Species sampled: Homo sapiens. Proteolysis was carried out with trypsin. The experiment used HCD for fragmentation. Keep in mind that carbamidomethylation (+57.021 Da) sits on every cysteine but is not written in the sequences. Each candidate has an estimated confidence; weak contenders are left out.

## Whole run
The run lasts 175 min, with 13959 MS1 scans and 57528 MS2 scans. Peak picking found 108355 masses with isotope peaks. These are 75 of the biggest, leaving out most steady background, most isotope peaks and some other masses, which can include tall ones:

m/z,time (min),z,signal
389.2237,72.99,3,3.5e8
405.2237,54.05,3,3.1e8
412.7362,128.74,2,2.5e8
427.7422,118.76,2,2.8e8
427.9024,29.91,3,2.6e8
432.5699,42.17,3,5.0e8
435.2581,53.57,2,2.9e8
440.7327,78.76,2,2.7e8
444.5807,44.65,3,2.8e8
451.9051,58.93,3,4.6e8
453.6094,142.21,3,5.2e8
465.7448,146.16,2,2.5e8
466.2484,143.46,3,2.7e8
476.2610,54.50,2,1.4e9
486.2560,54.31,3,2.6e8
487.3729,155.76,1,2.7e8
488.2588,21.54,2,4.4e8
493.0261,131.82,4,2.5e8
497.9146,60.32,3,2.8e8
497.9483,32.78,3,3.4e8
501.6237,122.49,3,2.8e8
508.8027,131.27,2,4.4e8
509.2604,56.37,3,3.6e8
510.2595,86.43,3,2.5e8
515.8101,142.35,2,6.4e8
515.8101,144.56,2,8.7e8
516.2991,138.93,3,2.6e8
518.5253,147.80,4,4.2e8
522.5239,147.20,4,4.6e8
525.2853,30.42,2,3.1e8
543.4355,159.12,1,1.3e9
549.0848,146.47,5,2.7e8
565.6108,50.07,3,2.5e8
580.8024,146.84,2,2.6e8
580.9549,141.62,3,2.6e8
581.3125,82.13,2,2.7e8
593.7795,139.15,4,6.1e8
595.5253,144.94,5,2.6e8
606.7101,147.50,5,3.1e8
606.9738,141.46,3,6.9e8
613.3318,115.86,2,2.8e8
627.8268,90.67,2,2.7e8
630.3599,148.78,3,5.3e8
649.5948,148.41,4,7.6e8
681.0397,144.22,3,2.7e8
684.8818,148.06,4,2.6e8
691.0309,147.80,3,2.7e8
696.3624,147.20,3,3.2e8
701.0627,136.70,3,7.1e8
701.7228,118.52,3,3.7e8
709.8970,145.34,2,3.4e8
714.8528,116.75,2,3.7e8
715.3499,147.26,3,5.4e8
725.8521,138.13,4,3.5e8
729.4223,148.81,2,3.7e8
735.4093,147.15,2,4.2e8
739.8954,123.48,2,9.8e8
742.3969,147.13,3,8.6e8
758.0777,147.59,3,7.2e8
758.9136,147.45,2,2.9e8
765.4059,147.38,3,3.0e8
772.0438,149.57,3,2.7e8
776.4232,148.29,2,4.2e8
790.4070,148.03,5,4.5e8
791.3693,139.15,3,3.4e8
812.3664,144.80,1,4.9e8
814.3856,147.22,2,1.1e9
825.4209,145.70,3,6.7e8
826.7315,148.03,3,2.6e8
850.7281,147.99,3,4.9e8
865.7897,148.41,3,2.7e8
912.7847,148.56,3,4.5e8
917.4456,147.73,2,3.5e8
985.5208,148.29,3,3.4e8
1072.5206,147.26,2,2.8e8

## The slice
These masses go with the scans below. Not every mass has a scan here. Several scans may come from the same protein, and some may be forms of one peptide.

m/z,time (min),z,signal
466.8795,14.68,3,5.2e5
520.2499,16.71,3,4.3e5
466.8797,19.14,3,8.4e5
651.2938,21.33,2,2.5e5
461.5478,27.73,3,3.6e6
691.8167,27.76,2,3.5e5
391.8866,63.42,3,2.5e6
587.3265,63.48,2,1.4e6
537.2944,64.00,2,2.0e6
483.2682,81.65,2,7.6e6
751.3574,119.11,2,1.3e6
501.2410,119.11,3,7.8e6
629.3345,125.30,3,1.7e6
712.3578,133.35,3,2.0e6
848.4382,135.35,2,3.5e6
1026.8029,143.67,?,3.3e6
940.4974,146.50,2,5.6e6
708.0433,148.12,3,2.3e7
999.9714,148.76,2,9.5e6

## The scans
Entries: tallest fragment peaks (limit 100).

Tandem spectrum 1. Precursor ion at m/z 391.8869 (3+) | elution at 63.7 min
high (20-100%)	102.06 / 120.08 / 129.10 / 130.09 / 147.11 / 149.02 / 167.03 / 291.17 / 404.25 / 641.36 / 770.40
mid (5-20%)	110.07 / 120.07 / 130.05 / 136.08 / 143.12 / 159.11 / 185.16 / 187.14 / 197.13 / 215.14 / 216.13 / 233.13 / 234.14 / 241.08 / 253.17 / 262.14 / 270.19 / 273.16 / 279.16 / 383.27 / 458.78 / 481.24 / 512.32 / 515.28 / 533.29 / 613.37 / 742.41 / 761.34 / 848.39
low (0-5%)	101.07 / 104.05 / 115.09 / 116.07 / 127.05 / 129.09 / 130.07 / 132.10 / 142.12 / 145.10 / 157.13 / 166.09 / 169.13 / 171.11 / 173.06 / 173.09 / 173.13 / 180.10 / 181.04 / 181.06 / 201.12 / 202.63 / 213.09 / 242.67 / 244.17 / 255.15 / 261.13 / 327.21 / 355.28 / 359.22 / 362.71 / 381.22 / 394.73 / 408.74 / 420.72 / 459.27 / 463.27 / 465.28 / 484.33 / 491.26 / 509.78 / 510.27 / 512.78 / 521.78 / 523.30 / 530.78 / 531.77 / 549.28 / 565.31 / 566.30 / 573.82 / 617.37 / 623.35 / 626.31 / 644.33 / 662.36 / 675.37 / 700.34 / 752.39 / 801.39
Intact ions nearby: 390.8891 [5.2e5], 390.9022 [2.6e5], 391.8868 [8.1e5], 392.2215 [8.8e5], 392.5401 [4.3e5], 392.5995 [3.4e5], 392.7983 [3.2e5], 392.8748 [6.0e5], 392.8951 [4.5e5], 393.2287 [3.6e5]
Leading candidate: LRIEEELGSK
Assignment confidence: very high, 99%
Alternative assignments: -
Protein: Alpha-enolase (ENO1, P06733)
Peaks accounted for:
mz,ion
147.11,y1
234.14,y2
291.17,y3
404.25,y4
202.63,y4++
533.29,y5
530.78,y9++
270.19,b2
383.27,b3
512.32,b4
641.36,b5
770.40,b6
129.10,y1-H2O
130.09,y1-NH3
216.13,y2-H2O
273.16,y3-H2O
515.28,y5-H2O
644.33,y6-H2O
521.78,y9-H2O++
253.17,b2-NH3
623.35,b5-H2O
752.39,b6-H2O
355.28,a3
484.33,a4
613.37,a5
742.41,a6
102.06,immonium E

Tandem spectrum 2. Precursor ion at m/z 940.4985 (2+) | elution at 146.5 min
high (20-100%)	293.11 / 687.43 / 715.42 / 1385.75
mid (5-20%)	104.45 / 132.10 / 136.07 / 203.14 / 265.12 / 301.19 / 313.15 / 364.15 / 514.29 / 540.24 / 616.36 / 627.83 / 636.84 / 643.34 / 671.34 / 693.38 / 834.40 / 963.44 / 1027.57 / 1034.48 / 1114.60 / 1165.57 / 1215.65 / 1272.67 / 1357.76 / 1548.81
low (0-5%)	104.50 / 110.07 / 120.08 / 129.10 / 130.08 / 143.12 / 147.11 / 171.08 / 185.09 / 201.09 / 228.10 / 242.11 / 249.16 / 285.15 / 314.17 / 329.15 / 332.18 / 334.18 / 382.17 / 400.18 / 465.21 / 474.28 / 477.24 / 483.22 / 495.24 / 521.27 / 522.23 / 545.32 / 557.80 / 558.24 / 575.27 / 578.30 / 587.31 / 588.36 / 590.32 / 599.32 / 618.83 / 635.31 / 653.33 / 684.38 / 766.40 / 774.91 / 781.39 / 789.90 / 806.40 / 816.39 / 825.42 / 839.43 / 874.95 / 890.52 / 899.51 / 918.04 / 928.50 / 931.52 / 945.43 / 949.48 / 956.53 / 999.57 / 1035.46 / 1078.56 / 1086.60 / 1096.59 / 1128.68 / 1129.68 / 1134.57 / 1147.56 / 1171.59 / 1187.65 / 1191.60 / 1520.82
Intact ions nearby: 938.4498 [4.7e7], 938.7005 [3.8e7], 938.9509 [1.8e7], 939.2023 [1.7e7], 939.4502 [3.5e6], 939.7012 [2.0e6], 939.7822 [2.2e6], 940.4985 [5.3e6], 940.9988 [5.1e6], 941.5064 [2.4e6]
Leading candidate: GLFRAAVPSGASTGIYEAL
Assignment confidence: very high, 99%
Alternative assignments: -
Protein: Alpha-enolase (ENO1, P06733) (or a close relative)
Peaks accounted for:
mz,ion
132.10,y1
203.14,y2
332.18,y3
495.24,y4
766.40,y7
1165.57,y12
474.28,b4
545.32,b5
616.36,b6
715.42,b7
899.51,b9
956.53,b10
1027.57,b11
514.29,b11++
1114.60,b12
557.80,b12++
1215.65,b13
1272.67,b14
636.84,b14++
1385.75,b15
693.38,b15++
1548.81,b16
774.91,b16++
839.43,b17++
874.95,b18++
314.17,y3-H2O
477.24,y4-H2O
590.32,y5-H2O
1147.56,y12-H2O
599.32,b6-NH3
1096.59,b12-H2O
627.83,b14-H2O++
684.38,b15-H2O++
143.12,a2
588.36,a6
687.43,a7
999.57,a11
1086.60,a12
1187.65,a13
1357.76,a15
1520.82,a16
185.09,int(PS)
201.09,int(EA)
242.11,int(PSG)
265.12,int(YE-CO)
293.11,int(YE)
313.15,int(PSGA)
334.18,int(GIY)
364.15,int(YEA)
400.18,int(PSGAS)
120.08,immonium F
136.07,immonium Y

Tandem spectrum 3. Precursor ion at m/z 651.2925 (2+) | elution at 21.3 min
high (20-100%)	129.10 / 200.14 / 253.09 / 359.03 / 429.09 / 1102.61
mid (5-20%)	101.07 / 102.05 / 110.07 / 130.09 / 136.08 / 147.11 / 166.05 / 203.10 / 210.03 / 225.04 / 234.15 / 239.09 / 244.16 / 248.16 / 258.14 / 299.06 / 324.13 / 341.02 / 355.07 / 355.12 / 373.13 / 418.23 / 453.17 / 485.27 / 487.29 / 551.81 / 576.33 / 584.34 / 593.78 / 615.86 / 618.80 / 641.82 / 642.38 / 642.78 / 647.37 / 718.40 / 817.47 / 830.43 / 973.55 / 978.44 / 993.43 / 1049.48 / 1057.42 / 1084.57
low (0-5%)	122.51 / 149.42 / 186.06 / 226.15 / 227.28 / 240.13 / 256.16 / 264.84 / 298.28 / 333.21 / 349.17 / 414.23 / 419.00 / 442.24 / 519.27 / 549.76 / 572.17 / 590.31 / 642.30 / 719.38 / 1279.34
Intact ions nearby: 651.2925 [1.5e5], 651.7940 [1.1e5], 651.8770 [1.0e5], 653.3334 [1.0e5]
Leading candidate: DHAEMQAAVDSK
Assignment confidence: very high, 99%
Alternative assignments: -
Protein: Disabled homolog 2-interacting protein (DAB2IP, Q5VWQ8)
Peaks accounted for:
mz,ion
147.11,y1
234.15,y2
349.17,y3
519.27,y5
590.31,y6
978.44,y9
1049.48,y10
593.78,y11++
253.09,b2
324.13,b3
453.17,b4
129.10,y1-H2O
130.09,y1-NH3
642.30,p-H2O++
642.78,p-NH3++
101.07,immonium Q
102.05,immonium E
110.07,immonium H

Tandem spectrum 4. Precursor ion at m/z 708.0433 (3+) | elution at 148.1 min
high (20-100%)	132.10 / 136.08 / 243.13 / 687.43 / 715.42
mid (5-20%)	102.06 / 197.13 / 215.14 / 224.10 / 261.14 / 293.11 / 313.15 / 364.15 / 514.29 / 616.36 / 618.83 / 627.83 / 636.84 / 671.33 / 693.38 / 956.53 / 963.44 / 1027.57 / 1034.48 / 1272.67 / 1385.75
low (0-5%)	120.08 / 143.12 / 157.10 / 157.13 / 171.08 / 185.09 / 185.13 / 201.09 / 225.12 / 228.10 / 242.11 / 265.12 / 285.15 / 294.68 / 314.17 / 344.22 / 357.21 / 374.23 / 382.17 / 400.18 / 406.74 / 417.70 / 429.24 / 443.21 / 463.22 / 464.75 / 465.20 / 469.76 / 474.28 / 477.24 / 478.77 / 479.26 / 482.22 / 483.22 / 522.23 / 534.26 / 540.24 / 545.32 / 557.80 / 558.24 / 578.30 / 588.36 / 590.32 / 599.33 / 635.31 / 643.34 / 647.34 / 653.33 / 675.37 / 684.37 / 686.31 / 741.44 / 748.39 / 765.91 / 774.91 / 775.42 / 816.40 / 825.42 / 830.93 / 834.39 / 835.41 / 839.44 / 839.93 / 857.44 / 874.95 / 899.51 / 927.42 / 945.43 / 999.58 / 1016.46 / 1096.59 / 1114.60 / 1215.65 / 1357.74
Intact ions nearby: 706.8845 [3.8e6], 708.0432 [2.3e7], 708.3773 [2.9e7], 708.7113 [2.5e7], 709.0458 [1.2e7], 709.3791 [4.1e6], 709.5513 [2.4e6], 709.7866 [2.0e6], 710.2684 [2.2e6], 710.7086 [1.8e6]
Relative to scan 2, this peptide measures about 242.13 Da heavier. Recurring here: that scan's b14, b14++, b15, b15++, b16++, b17++, b18++ and y1.
Leading candidate: GLFRAAVPSGASTGIYEALEL
Assignment confidence: very high, 99%
Alternative assignments: -
Protein: Alpha-enolase (ENO1, P06733) (or a close relative)
Peaks accounted for:
mz,ion
132.10,y1
261.14,y2
374.23,y3
474.28,b4
545.32,b5
616.36,b6
715.42,b7
406.74,b8++
899.51,b9
956.53,b10
478.77,b10++
1027.57,b11
514.29,b11++
1114.60,b12
557.80,b12++
1215.65,b13
1272.67,b14
636.84,b14++
1385.75,b15
693.38,b15++
774.91,b16++
839.44,b17++
874.95,b18++
243.13,y2-H2O
599.33,b6-NH3
469.76,b10-H2O++
1096.59,b12-H2O
627.83,b14-H2O++
684.37,b15-H2O++
765.91,b16-H2O++
830.93,b17-NH3++
143.12,a2
588.36,a6
687.43,a7
157.10,int(PS-CO)
157.13,int(AL-CO)
185.09,int(PS)
185.13,int(AL)
197.13,int(VP)
201.09,int(EA)
224.10,int(PSG-H2O)
242.11,int(PSG)
265.12,int(YE-CO)
293.11,int(YE)
313.15,int(PSGA)
314.17,int(EAL)
364.15,int(YEA)
400.18,int(PSGAS)
443.21,int(EALE)
463.22,int(GIYE)
477.24,int(IYEA)
102.06,immonium E
120.08,immonium F
136.08,immonium Y

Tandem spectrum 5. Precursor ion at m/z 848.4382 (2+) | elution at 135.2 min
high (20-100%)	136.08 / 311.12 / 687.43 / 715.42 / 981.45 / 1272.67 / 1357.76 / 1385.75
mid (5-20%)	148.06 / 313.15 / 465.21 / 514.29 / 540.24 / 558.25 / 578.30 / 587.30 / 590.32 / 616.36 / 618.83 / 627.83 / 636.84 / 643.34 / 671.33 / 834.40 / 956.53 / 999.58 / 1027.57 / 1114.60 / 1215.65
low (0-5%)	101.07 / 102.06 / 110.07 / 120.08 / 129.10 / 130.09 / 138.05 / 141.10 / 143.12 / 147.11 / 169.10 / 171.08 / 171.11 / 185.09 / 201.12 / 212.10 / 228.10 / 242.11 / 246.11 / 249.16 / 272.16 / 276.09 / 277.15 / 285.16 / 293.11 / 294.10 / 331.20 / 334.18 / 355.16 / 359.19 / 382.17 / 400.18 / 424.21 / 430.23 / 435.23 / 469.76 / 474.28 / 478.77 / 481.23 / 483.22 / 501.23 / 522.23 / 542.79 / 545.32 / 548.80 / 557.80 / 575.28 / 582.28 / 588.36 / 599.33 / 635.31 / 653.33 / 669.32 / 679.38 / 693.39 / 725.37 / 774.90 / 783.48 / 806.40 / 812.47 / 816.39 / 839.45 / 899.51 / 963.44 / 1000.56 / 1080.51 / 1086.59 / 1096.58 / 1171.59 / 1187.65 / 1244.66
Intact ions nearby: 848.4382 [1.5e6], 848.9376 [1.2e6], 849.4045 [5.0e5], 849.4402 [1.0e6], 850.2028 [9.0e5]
Compared with scan 2, this peptide measures about 184.12 Da lighter. Shared peaks include that scan's b11++, b12, b12++, b13, b14, b14++, b15 and b15++. Shifted by that mass: scan 2's y3 to 148.06 (y1 here), y4 to 311.12 (y2 here), y7 to 582.28 (y5 here), y12 to 981.45 (y10 here).
Leading candidate: GLFRAAVPSGASTGIYE
Assignment confidence: very high, 99%
Alternative assignments: -
Protein: Alpha-enolase (ENO1, P06733) (or a close relative)
Peaks accounted for:
mz,ion
148.06,y1
311.12,y2
424.21,y3
481.23,y4
582.28,y5
981.45,y10
1080.51,y11
171.11,b2
474.28,b4
545.32,b5
616.36,b6
715.42,b7
899.51,b9
956.53,b10
478.77,b10++
1027.57,b11
514.29,b11++
1114.60,b12
557.80,b12++
1215.65,b13
1272.67,b14
636.84,b14++
1385.75,b15
693.39,b15++
293.11,y2-H2O
963.44,y10-H2O
599.33,b6-NH3
469.76,b10-H2O++
1096.58,b12-H2O
548.80,b12-H2O++
627.83,b14-H2O++
143.12,a2
588.36,a6
687.43,a7
999.58,a11
1187.65,a13
1357.76,a15
185.09,int(PS)
228.10,int(STG-H2O)
242.11,int(PSG)
246.11,int(STG)
249.16,int(IY-CO)
272.16,int(TGI)
277.15,int(IY)
313.15,int(PSGA)
334.18,int(GIY)
359.19,int(STGI)
400.18,int(PSGAS)
435.23,int(TGIY)
501.23,int(PSGAST)
102.06,immonium E
120.08,immonium F
136.08,immonium Y

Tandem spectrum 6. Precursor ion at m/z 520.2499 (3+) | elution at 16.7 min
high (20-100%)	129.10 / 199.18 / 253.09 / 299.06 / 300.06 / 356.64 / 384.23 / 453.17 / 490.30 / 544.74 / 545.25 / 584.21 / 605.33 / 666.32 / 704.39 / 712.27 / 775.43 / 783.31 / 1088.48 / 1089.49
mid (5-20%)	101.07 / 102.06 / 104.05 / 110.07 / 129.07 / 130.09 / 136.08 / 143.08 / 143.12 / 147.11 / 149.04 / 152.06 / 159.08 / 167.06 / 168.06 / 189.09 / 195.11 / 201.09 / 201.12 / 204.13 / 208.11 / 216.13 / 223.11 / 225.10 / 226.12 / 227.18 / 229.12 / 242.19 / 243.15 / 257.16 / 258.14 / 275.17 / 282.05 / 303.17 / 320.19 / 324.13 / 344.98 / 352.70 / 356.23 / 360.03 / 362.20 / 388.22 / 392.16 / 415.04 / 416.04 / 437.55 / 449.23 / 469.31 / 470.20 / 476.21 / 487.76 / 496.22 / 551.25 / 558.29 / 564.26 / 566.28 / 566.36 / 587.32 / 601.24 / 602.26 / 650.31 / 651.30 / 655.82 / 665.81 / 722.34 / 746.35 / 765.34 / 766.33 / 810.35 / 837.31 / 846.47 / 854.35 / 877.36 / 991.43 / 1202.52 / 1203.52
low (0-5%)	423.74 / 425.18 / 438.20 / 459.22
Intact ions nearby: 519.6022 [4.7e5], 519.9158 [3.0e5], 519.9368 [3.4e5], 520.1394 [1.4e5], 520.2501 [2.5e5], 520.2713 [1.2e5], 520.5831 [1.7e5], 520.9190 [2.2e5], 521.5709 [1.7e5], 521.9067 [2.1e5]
Leading candidate: DHAEMQAAVDSKQK at M+1
Assignment confidence: very high, 99%
Alternative assignments: -
Protein: Disabled homolog 2-interacting protein (DAB2IP, Q5VWQ8)
Peaks accounted for:
mz,ion
147.11,y1
275.17,y2
490.30,y4
605.33,y5
303.17,y5++
704.39,y6
352.70,y6++
775.43,y7
388.22,y7++
846.47,y8
423.74,y8++
253.09,b2
324.13,b3
453.17,b4
584.21,b5
712.27,b6
356.64,b6++
783.31,b7
392.16,b7++
854.35,b8
129.10,y1-H2O
130.09,y1-NH3
257.16,y2-H2O
258.14,y2-NH3
587.32,y5-H2O
225.10,a2
425.18,a4
459.22,int(DSKQ)
101.07,immonium Q
102.06,immonium E
104.05,immonium M
110.07,immonium H

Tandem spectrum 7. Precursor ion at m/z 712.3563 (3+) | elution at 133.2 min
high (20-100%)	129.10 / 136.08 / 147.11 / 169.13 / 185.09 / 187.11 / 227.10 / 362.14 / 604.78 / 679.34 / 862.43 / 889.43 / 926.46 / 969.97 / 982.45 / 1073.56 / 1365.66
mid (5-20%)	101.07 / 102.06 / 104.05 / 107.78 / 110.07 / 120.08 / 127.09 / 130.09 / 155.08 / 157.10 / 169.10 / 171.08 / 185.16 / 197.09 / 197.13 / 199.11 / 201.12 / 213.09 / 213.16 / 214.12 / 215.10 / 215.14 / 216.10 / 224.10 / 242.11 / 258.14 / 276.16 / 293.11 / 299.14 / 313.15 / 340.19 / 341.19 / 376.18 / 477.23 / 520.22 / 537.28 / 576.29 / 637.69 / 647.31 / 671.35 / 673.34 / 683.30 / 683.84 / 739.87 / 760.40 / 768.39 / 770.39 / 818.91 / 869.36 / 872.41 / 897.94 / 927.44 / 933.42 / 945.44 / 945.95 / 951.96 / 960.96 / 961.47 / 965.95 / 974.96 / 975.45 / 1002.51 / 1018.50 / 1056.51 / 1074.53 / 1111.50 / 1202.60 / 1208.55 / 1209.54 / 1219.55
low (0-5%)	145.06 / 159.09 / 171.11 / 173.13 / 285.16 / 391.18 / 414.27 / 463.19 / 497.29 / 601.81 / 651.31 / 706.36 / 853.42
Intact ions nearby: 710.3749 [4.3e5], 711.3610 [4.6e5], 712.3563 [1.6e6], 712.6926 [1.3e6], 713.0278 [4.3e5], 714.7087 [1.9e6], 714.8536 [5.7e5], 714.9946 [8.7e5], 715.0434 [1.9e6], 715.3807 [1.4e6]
Leading candidate: VPSGASTGIYEALELRDNDK
Assignment confidence: very high, 99%
Alternative assignments: -
Protein: Alpha-enolase (ENO1, P06733)
Peaks accounted for:
mz,ion
147.11,y1
376.18,y3
647.31,y5
760.40,y6
889.43,y7
1002.51,y8
1073.56,y9
537.28,y9++
1202.60,y10
601.81,y10++
1365.66,y11
739.87,y12++
768.39,y13++
818.91,y14++
862.43,y15++
897.94,y16++
926.46,y17++
969.97,y18++
1018.50,y19++
679.34,y19+++
197.13,b2
341.19,b4
129.10,y1-H2O
130.09,y1-NH3
872.41,y7-NH3
853.42,y15-H2O++
960.96,y18-H2O++
961.47,y18-NH3++
169.13,a2
706.36,p-H2O+++
145.06,int(SG)
157.10,int(PS-CO)
171.11,int(GI)
185.09,int(PS)
216.10,int(SGA)
224.10,int(PSG-H2O)
242.11,int(PSG)
293.11,int(YE)
313.15,int(PSGA)
477.23,int(IYEA)
102.06,immonium E
136.08,immonium Y

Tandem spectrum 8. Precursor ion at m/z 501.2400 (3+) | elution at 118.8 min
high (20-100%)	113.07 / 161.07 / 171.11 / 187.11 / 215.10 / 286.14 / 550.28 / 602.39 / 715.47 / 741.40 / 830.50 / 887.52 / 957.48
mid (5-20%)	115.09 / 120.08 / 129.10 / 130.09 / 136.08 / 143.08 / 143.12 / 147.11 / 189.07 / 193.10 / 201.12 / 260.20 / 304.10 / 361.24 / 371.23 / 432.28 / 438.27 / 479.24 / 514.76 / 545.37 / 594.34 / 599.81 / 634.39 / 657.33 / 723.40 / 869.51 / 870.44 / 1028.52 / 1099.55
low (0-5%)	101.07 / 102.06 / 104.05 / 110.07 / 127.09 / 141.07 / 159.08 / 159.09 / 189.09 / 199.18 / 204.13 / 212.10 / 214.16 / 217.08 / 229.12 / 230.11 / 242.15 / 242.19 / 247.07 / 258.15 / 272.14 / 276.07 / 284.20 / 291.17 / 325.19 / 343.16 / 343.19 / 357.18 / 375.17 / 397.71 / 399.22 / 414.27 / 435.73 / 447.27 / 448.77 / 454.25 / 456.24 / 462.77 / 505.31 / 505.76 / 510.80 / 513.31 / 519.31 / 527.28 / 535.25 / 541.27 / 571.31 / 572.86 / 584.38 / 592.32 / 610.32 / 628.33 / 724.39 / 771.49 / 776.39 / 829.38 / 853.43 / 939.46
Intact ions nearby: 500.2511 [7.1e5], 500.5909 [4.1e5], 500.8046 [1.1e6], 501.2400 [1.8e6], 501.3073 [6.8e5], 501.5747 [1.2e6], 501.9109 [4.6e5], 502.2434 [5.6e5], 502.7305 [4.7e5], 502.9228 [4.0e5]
Leading candidate: GMDVAASEFFRSGK
Assignment confidence: very high, 99%
Alternative assignments: -
Protein: Alpha-enolase (ENO1, P06733)
Peaks accounted for:
mz,ion
147.11,y1
204.13,y2
291.17,y3
447.27,y4
594.34,y5
741.40,y6
435.73,y7++
957.48,y8
479.24,y8++
1028.52,y9
514.76,y9++
1099.55,y10
550.28,y10++
599.81,y11++
657.33,y12++
189.07,b2
304.10,b3
129.10,y1-H2O
130.09,y1-NH3
187.11,y2-NH3
723.40,y6-H2O
939.46,y8-H2O
505.76,y9-H2O++
541.27,y10-H2O++
161.07,a2
212.10,int(AAS-H2O)
230.11,int(AAS)
242.15,int(VAA)
286.14,int(DVA)
357.18,int(DVAA)
102.06,immonium E
104.05,immonium M
120.08,immonium F

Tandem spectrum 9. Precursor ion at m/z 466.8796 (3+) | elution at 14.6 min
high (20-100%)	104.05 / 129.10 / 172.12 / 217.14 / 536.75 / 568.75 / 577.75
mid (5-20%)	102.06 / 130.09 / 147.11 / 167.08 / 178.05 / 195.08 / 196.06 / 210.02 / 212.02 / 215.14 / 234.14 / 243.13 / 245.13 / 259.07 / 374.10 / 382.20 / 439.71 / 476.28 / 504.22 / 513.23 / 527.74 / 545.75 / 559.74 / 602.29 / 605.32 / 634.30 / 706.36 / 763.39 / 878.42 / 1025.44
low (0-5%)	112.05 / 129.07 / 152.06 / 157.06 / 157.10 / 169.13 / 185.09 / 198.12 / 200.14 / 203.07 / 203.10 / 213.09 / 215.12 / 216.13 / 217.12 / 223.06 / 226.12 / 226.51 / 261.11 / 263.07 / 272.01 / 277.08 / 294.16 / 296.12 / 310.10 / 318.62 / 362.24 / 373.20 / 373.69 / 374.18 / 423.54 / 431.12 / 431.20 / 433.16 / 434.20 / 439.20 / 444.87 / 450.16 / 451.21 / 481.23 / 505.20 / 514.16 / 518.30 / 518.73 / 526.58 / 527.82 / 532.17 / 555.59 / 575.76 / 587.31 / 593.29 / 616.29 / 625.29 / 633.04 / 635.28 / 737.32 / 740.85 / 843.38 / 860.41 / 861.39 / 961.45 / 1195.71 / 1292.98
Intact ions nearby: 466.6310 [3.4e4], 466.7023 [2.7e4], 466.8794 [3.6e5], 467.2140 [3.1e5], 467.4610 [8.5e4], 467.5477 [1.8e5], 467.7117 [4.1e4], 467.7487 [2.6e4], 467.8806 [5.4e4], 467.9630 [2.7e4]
Leading candidate: MIEM(+15.99)DGTENKSK
Assignment confidence: very high, 99%
Alternative assignments: -
Protein: Alpha-enolase (ENO1, P06733)
Peaks accounted for:
mz,ion
147.11,y1
234.14,y2
362.24,y3
476.28,y4
605.32,y5
706.36,y6
763.39,y7
382.20,y7++
878.42,y8
439.71,y8++
1025.44,y9
513.23,y9++
577.75,y10++
634.30,y11++
245.13,b2
374.18,b3
129.10,y1-H2O
130.09,y1-NH3
216.13,y2-H2O
217.12,y2-NH3
587.31,y5-H2O
294.16,y5-H2O++
373.20,y7-H2O++
373.69,y7-NH3++
860.41,y8-H2O
861.39,y8-NH3
431.20,y8-NH3++
961.45,y9-CH4SO
481.23,y9-CH4SO++
504.22,y9-H2O++
545.75,y10-CH4SO++
568.75,y10-H2O++
602.29,y11-CH4SO++
625.29,y11-H2O++
217.14,a2
215.14,int(IE-CO)
243.13,int(IE)
259.07,int(EM(+15.99)-H2O)
277.08,int(EM(+15.99))
505.20,int(IEM(+15.99)D)
102.06,immonium E
104.05,immonium M

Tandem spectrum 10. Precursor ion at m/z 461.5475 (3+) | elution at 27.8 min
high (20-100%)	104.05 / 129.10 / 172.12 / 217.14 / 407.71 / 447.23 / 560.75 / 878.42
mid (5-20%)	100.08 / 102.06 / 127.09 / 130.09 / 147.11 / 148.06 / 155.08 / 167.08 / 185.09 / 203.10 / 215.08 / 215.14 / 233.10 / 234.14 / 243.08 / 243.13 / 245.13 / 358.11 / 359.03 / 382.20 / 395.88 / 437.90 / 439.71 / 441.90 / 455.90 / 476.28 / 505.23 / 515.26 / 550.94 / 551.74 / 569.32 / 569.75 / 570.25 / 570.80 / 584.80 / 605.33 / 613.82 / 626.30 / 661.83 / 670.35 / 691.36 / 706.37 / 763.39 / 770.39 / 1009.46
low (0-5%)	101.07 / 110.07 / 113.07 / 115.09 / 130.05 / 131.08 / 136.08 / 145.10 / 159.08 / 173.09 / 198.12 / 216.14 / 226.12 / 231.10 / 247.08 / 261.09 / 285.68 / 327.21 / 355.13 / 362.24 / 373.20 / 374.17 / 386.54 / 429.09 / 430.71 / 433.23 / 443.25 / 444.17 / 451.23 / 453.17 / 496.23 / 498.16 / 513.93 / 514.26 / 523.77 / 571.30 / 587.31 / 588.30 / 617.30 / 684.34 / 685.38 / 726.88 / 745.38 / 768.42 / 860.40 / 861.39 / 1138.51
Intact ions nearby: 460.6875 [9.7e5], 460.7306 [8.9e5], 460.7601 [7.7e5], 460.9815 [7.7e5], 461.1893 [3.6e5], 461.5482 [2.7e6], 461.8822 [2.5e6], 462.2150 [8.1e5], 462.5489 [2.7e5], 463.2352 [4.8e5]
Compared with scan 9, the neutral mass is about 16.00 Da lighter. The peaks in common include scan 9's y2, y3, y4, y5, y7, y7++, y8 and y8++. Moved by the same mass, divided by the ion's charge: scan 9's y9 to 1009.46, y9++ to 505.23, y10++ to 569.75, y11++ to 626.30.
Leading candidate: MIEMDGTENKSK
Assignment confidence: very high, 99%
Alternative assignments: -
Protein: Alpha-enolase (ENO1, P06733)
Peaks accounted for:
mz,ion
147.11,y1
234.14,y2
362.24,y3
476.28,y4
605.33,y5
763.39,y7
382.20,y7++
878.42,y8
439.71,y8++
1009.46,y9
505.23,y9++
1138.51,y10
569.75,y10++
626.30,y11++
245.13,b2
374.17,b3
129.10,y1-H2O
130.09,y1-NH3
216.14,y2-H2O
587.31,y5-H2O
588.30,y5-NH3
745.38,y7-H2O
373.20,y7-H2O++
860.40,y8-H2O
861.39,y8-NH3
430.71,y8-H2O++
496.23,y9-H2O++
560.75,y10-H2O++
617.30,y11-H2O++
217.14,a2
131.08,int(GT-CO)
159.08,int(GT)
203.10,int(TE-CO)
215.14,int(IE-CO)
231.10,int(TE)
233.10,int(EM-CO)
243.08,int(EM-H2O)
243.13,int(IE)
247.08,int(MD)
261.09,int(EM)
102.06,immonium E
104.05,immonium M

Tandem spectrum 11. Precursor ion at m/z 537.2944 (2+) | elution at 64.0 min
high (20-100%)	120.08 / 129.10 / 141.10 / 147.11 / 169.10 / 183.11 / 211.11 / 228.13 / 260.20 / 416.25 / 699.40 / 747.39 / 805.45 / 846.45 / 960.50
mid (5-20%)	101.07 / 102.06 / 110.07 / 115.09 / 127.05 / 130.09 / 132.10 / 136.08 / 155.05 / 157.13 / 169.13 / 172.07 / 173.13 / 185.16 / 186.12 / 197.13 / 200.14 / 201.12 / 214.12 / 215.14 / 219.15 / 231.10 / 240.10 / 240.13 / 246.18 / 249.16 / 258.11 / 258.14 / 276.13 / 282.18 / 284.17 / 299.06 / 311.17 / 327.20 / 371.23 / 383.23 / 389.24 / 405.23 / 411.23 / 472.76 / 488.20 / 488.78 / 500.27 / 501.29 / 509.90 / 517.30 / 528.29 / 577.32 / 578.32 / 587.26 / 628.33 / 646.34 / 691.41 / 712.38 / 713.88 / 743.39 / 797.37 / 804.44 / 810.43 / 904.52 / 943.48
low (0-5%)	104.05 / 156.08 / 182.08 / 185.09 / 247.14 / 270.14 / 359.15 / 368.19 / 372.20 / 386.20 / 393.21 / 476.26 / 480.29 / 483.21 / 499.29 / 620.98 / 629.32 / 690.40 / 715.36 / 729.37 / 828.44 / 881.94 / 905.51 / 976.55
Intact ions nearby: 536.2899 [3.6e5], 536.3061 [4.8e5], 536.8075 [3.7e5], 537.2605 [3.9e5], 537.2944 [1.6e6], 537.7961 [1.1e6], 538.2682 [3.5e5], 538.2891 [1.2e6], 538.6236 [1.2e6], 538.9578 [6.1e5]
Leading candidate: LNVTEQEKI
Assignment confidence: very high, 99%
Alternative assignments: -
Protein: Alpha-enolase (ENO1, P06733)
Peaks accounted for:
mz,ion
132.10,y1
260.20,y2
389.24,y3
517.30,y4
646.34,y5
747.39,y6
846.45,y7
960.50,y8
228.13,b2
327.20,b3
371.23,y3-H2O
499.29,y4-H2O
500.27,y4-NH3
628.33,y5-H2O
729.37,y6-H2O
943.48,y8-NH3
211.11,b2-NH3
411.23,b4-NH3
797.37,b7-NH3
200.14,a2
528.29,p-H2O++
359.15,int(TEQ)
368.19,int(QEK-H2O)
386.20,int(QEK)
488.20,int(TEQE)
101.07,immonium Q
102.06,immonium E

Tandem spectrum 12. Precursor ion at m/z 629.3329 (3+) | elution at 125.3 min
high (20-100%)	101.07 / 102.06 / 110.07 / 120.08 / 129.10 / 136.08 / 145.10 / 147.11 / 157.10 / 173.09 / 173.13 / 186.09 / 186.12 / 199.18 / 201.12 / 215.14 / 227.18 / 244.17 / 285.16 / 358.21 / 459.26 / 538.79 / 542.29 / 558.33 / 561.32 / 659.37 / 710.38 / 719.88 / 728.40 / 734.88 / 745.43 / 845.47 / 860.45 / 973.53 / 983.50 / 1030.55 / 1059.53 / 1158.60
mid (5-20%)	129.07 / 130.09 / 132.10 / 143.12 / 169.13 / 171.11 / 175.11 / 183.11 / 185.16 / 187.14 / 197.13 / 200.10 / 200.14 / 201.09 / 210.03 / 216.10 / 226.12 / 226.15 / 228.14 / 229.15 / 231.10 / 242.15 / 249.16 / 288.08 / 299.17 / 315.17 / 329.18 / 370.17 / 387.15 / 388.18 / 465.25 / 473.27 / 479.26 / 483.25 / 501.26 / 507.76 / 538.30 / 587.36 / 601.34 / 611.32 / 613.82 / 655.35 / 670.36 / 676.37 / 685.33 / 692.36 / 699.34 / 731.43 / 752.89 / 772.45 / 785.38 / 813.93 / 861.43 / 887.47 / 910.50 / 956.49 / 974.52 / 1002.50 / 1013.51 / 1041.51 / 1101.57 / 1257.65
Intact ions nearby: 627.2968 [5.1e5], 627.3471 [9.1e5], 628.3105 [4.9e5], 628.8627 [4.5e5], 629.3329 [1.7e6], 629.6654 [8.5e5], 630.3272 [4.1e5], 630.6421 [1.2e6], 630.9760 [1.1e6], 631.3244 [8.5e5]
Leading candidate: TASAGIQVVGDDLTVTNPK
Assignment confidence: very high, 99%
Alternative assignments: -
Protein: Alpha-enolase (ENO1, P06733)
Peaks accounted for:
mz,ion
147.11,y1
244.17,y2
358.21,y3
459.26,y4
558.33,y5
659.37,y6
772.45,y7
1059.53,y10
1158.60,y11
173.09,b2
388.18,b5
501.26,b6
728.40,b8
129.10,y1-H2O
130.09,y1-NH3
226.15,y2-H2O
1041.51,y10-H2O
370.17,b5-H2O
483.25,b6-H2O
611.32,b7-H2O
710.38,b8-H2O
145.10,a2
473.27,a6
216.10,int(SAG)
242.15,int(AGI)
288.08,int(GDD)
299.17,int(GIQ)
315.17,int(VTN)
329.18,int(SAGI)
387.15,int(VGDD)
101.07,immonium Q

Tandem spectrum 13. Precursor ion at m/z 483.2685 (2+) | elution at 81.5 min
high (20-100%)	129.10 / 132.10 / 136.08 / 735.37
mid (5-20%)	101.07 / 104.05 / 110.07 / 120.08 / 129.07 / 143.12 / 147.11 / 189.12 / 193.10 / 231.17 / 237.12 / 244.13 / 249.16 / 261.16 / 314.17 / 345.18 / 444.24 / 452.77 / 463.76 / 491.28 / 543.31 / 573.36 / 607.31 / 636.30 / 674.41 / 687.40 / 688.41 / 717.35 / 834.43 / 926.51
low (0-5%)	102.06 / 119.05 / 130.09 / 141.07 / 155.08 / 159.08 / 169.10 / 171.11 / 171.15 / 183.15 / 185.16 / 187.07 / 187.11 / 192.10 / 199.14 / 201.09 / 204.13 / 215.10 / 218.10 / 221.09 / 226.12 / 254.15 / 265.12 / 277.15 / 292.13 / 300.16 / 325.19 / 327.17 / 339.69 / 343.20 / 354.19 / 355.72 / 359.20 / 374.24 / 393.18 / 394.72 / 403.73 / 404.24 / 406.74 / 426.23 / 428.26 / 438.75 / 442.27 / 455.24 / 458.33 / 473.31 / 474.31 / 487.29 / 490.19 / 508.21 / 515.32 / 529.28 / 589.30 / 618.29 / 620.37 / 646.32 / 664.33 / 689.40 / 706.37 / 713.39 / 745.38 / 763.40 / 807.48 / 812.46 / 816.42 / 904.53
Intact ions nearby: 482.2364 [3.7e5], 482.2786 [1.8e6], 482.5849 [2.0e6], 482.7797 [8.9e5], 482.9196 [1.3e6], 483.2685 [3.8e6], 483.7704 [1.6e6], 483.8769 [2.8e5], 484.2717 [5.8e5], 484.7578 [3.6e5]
Leading candidate: AGYTDKVVI
Assignment confidence: very high, 99%
Alternative assignments: -
Protein: Alpha-enolase (ENO1, P06733)
Peaks accounted for:
mz,ion
132.10,y1
231.17,y2
458.33,y4
573.36,y5
674.41,y6
129.07,b2
292.13,b3
393.18,b4
508.21,b5
636.30,b6
735.37,b7
834.43,b8
438.75,y8-H2O++
490.19,b5-H2O
618.29,b6-H2O
717.35,b7-H2O
816.42,b8-H2O
101.07,a2
171.15,int(VV-CO)
193.10,int(GY-CO)
199.14,int(VV)
221.09,int(GY)
237.12,int(YT-CO)
244.13,int(DK)
265.12,int(YT)
327.17,int(TDK-H2O)
343.20,int(DKV)
345.18,int(TDK)
442.27,int(DKVV)
444.24,int(TDKV)
136.08,immonium Y

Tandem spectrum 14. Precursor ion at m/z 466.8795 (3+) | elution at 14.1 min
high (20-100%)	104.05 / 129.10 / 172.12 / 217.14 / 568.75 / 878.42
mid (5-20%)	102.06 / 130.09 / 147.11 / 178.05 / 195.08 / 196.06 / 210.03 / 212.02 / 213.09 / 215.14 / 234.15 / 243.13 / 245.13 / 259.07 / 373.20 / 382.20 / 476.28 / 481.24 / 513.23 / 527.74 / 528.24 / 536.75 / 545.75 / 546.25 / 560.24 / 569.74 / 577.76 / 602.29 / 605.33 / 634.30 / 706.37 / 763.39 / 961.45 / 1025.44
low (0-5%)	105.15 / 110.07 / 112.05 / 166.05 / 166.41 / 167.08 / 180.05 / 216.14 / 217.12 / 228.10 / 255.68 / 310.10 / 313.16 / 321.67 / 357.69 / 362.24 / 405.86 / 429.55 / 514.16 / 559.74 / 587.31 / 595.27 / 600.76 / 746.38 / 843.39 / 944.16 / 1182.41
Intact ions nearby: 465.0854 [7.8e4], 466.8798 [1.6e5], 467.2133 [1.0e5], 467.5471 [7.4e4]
Same precursor as scan 9. The peaks in common include scan 9's y5, y6, y7, y7++, y8, y9++, y10++ and y11++.
Leading candidate: MIEM(+15.99)DGTENKSK
Assignment confidence: very high, 99%
Alternative assignments: -
Protein: Alpha-enolase (ENO1, P06733)
Peaks accounted for:
mz,ion
147.11,y1
234.15,y2
362.24,y3
476.28,y4
605.33,y5
706.37,y6
763.39,y7
382.20,y7++
878.42,y8
513.23,y9++
577.76,y10++
634.30,y11++
245.13,b2
129.10,y1-H2O
130.09,y1-NH3
216.14,y2-H2O
217.12,y2-NH3
587.31,y5-H2O
373.20,y7-H2O++
961.45,y9-CH4SO
481.24,y9-CH4SO++
545.75,y10-CH4SO++
568.75,y10-H2O++
217.14,a2
215.14,int(IE-CO)
243.13,int(IE)
102.06,immonium E
104.05,immonium M
546.25,y10-CH4SO++ isotope

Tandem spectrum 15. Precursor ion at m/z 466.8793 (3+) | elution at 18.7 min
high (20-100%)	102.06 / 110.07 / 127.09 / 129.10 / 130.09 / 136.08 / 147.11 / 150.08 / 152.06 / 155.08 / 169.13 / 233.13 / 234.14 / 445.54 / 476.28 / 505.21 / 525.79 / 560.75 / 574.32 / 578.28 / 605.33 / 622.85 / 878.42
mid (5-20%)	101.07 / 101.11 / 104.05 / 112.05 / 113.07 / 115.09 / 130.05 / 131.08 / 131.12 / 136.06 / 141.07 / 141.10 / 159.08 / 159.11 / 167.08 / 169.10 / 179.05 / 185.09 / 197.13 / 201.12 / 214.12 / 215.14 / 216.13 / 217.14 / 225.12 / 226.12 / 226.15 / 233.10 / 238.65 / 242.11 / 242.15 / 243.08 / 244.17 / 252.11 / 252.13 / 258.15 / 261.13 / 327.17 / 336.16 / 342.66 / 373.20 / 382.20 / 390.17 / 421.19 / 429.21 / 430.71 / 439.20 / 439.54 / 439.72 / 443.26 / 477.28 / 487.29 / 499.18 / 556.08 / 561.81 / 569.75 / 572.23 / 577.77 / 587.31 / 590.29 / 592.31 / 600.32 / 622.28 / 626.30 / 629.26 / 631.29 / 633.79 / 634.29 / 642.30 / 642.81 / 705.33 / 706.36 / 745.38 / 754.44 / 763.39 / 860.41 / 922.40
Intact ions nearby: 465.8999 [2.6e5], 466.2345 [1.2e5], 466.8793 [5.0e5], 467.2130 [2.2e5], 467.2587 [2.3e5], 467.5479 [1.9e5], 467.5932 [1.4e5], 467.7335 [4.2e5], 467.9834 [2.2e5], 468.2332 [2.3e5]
The same precursor as scan 14, but 5 min later. A modification may sit on another residue here, which would move the fragments between the two sites. Recurring here: that scan's y1, y2, y4, y5, y6, y7, y7++ and y8.
Leading candidate: M(+15.99)IEMDGTENKSK
Assignment confidence: very high, 99%
Alternative assignments: -
Protein: Alpha-enolase (ENO1, P06733)
Peaks accounted for:
mz,ion
147.11,y1
234.14,y2
476.28,y4
238.65,y4++
605.33,y5
706.36,y6
763.39,y7
382.20,y7++
878.42,y8
439.72,y8++
569.75,y10++
626.30,y11++
261.13,b2
390.17,b3
129.10,y1-H2O
130.09,y1-NH3
216.13,y2-H2O
587.31,y5-H2O
745.38,y7-H2O
373.20,y7-H2O++
860.41,y8-H2O
430.71,y8-H2O++
560.75,y10-H2O++
197.13,b2-CH4SO
629.26,b6-CH4SO
233.13,a2
445.54,p-CH4SO+++
101.11,immonium K
102.06,immonium E
104.05,immonium M

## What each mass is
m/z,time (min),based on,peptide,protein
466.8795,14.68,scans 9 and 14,MIEM(+15.99)DGTENKSK,ENO1
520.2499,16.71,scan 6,DHAEMQAAVDSKQK at M+1,DAB2IP
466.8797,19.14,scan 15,M(+15.99)IEMDGTENKSK,ENO1
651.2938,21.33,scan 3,DHAEMQAAVDSK,DAB2IP
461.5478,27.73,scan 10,MIEMDGTENKSK,ENO1
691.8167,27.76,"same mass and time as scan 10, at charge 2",MIEMDGTENKSK,ENO1
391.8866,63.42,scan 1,LRIEEELGSK,ENO1
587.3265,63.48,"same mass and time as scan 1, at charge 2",LRIEEELGSK,ENO1
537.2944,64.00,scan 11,LNVTEQEKI,ENO1
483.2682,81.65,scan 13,AGYTDKVVI,ENO1
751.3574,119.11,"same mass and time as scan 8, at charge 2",GMDVAASEFFRSGK,ENO1
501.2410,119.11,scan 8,GMDVAASEFFRSGK,ENO1
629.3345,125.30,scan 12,TASAGIQVVGDDLTVTNPK,ENO1
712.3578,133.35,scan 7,VPSGASTGIYEALELRDNDK,ENO1
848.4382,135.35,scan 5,GLFRAAVPSGASTGIYE,ENO1 (or a close relative)
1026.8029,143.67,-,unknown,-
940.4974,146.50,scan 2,GLFRAAVPSGASTGIYEAL,ENO1 (or a close relative)
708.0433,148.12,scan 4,GLFRAAVPSGASTGIYEALEL,ENO1 (or a close relative)
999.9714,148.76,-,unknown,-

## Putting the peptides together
- Scans 1, 2, 4, 5, 7, 8, 9, 10, 11, 12, 13, 14 and 15: 10 peptides of Alpha-enolase (ENO1, P06733). These scans cover residues 29-54, 82-90, 94-105, 234-256, 308-326 and 411-420 of its 434 residues. 3 of the peptides could also come from a close relative.
- Scans 3 and 6: 2 peptides of Disabled homolog 2-interacting protein (DAB2IP, Q5VWQ8). These scans cover residues 1116-1129 of its 1189 residues.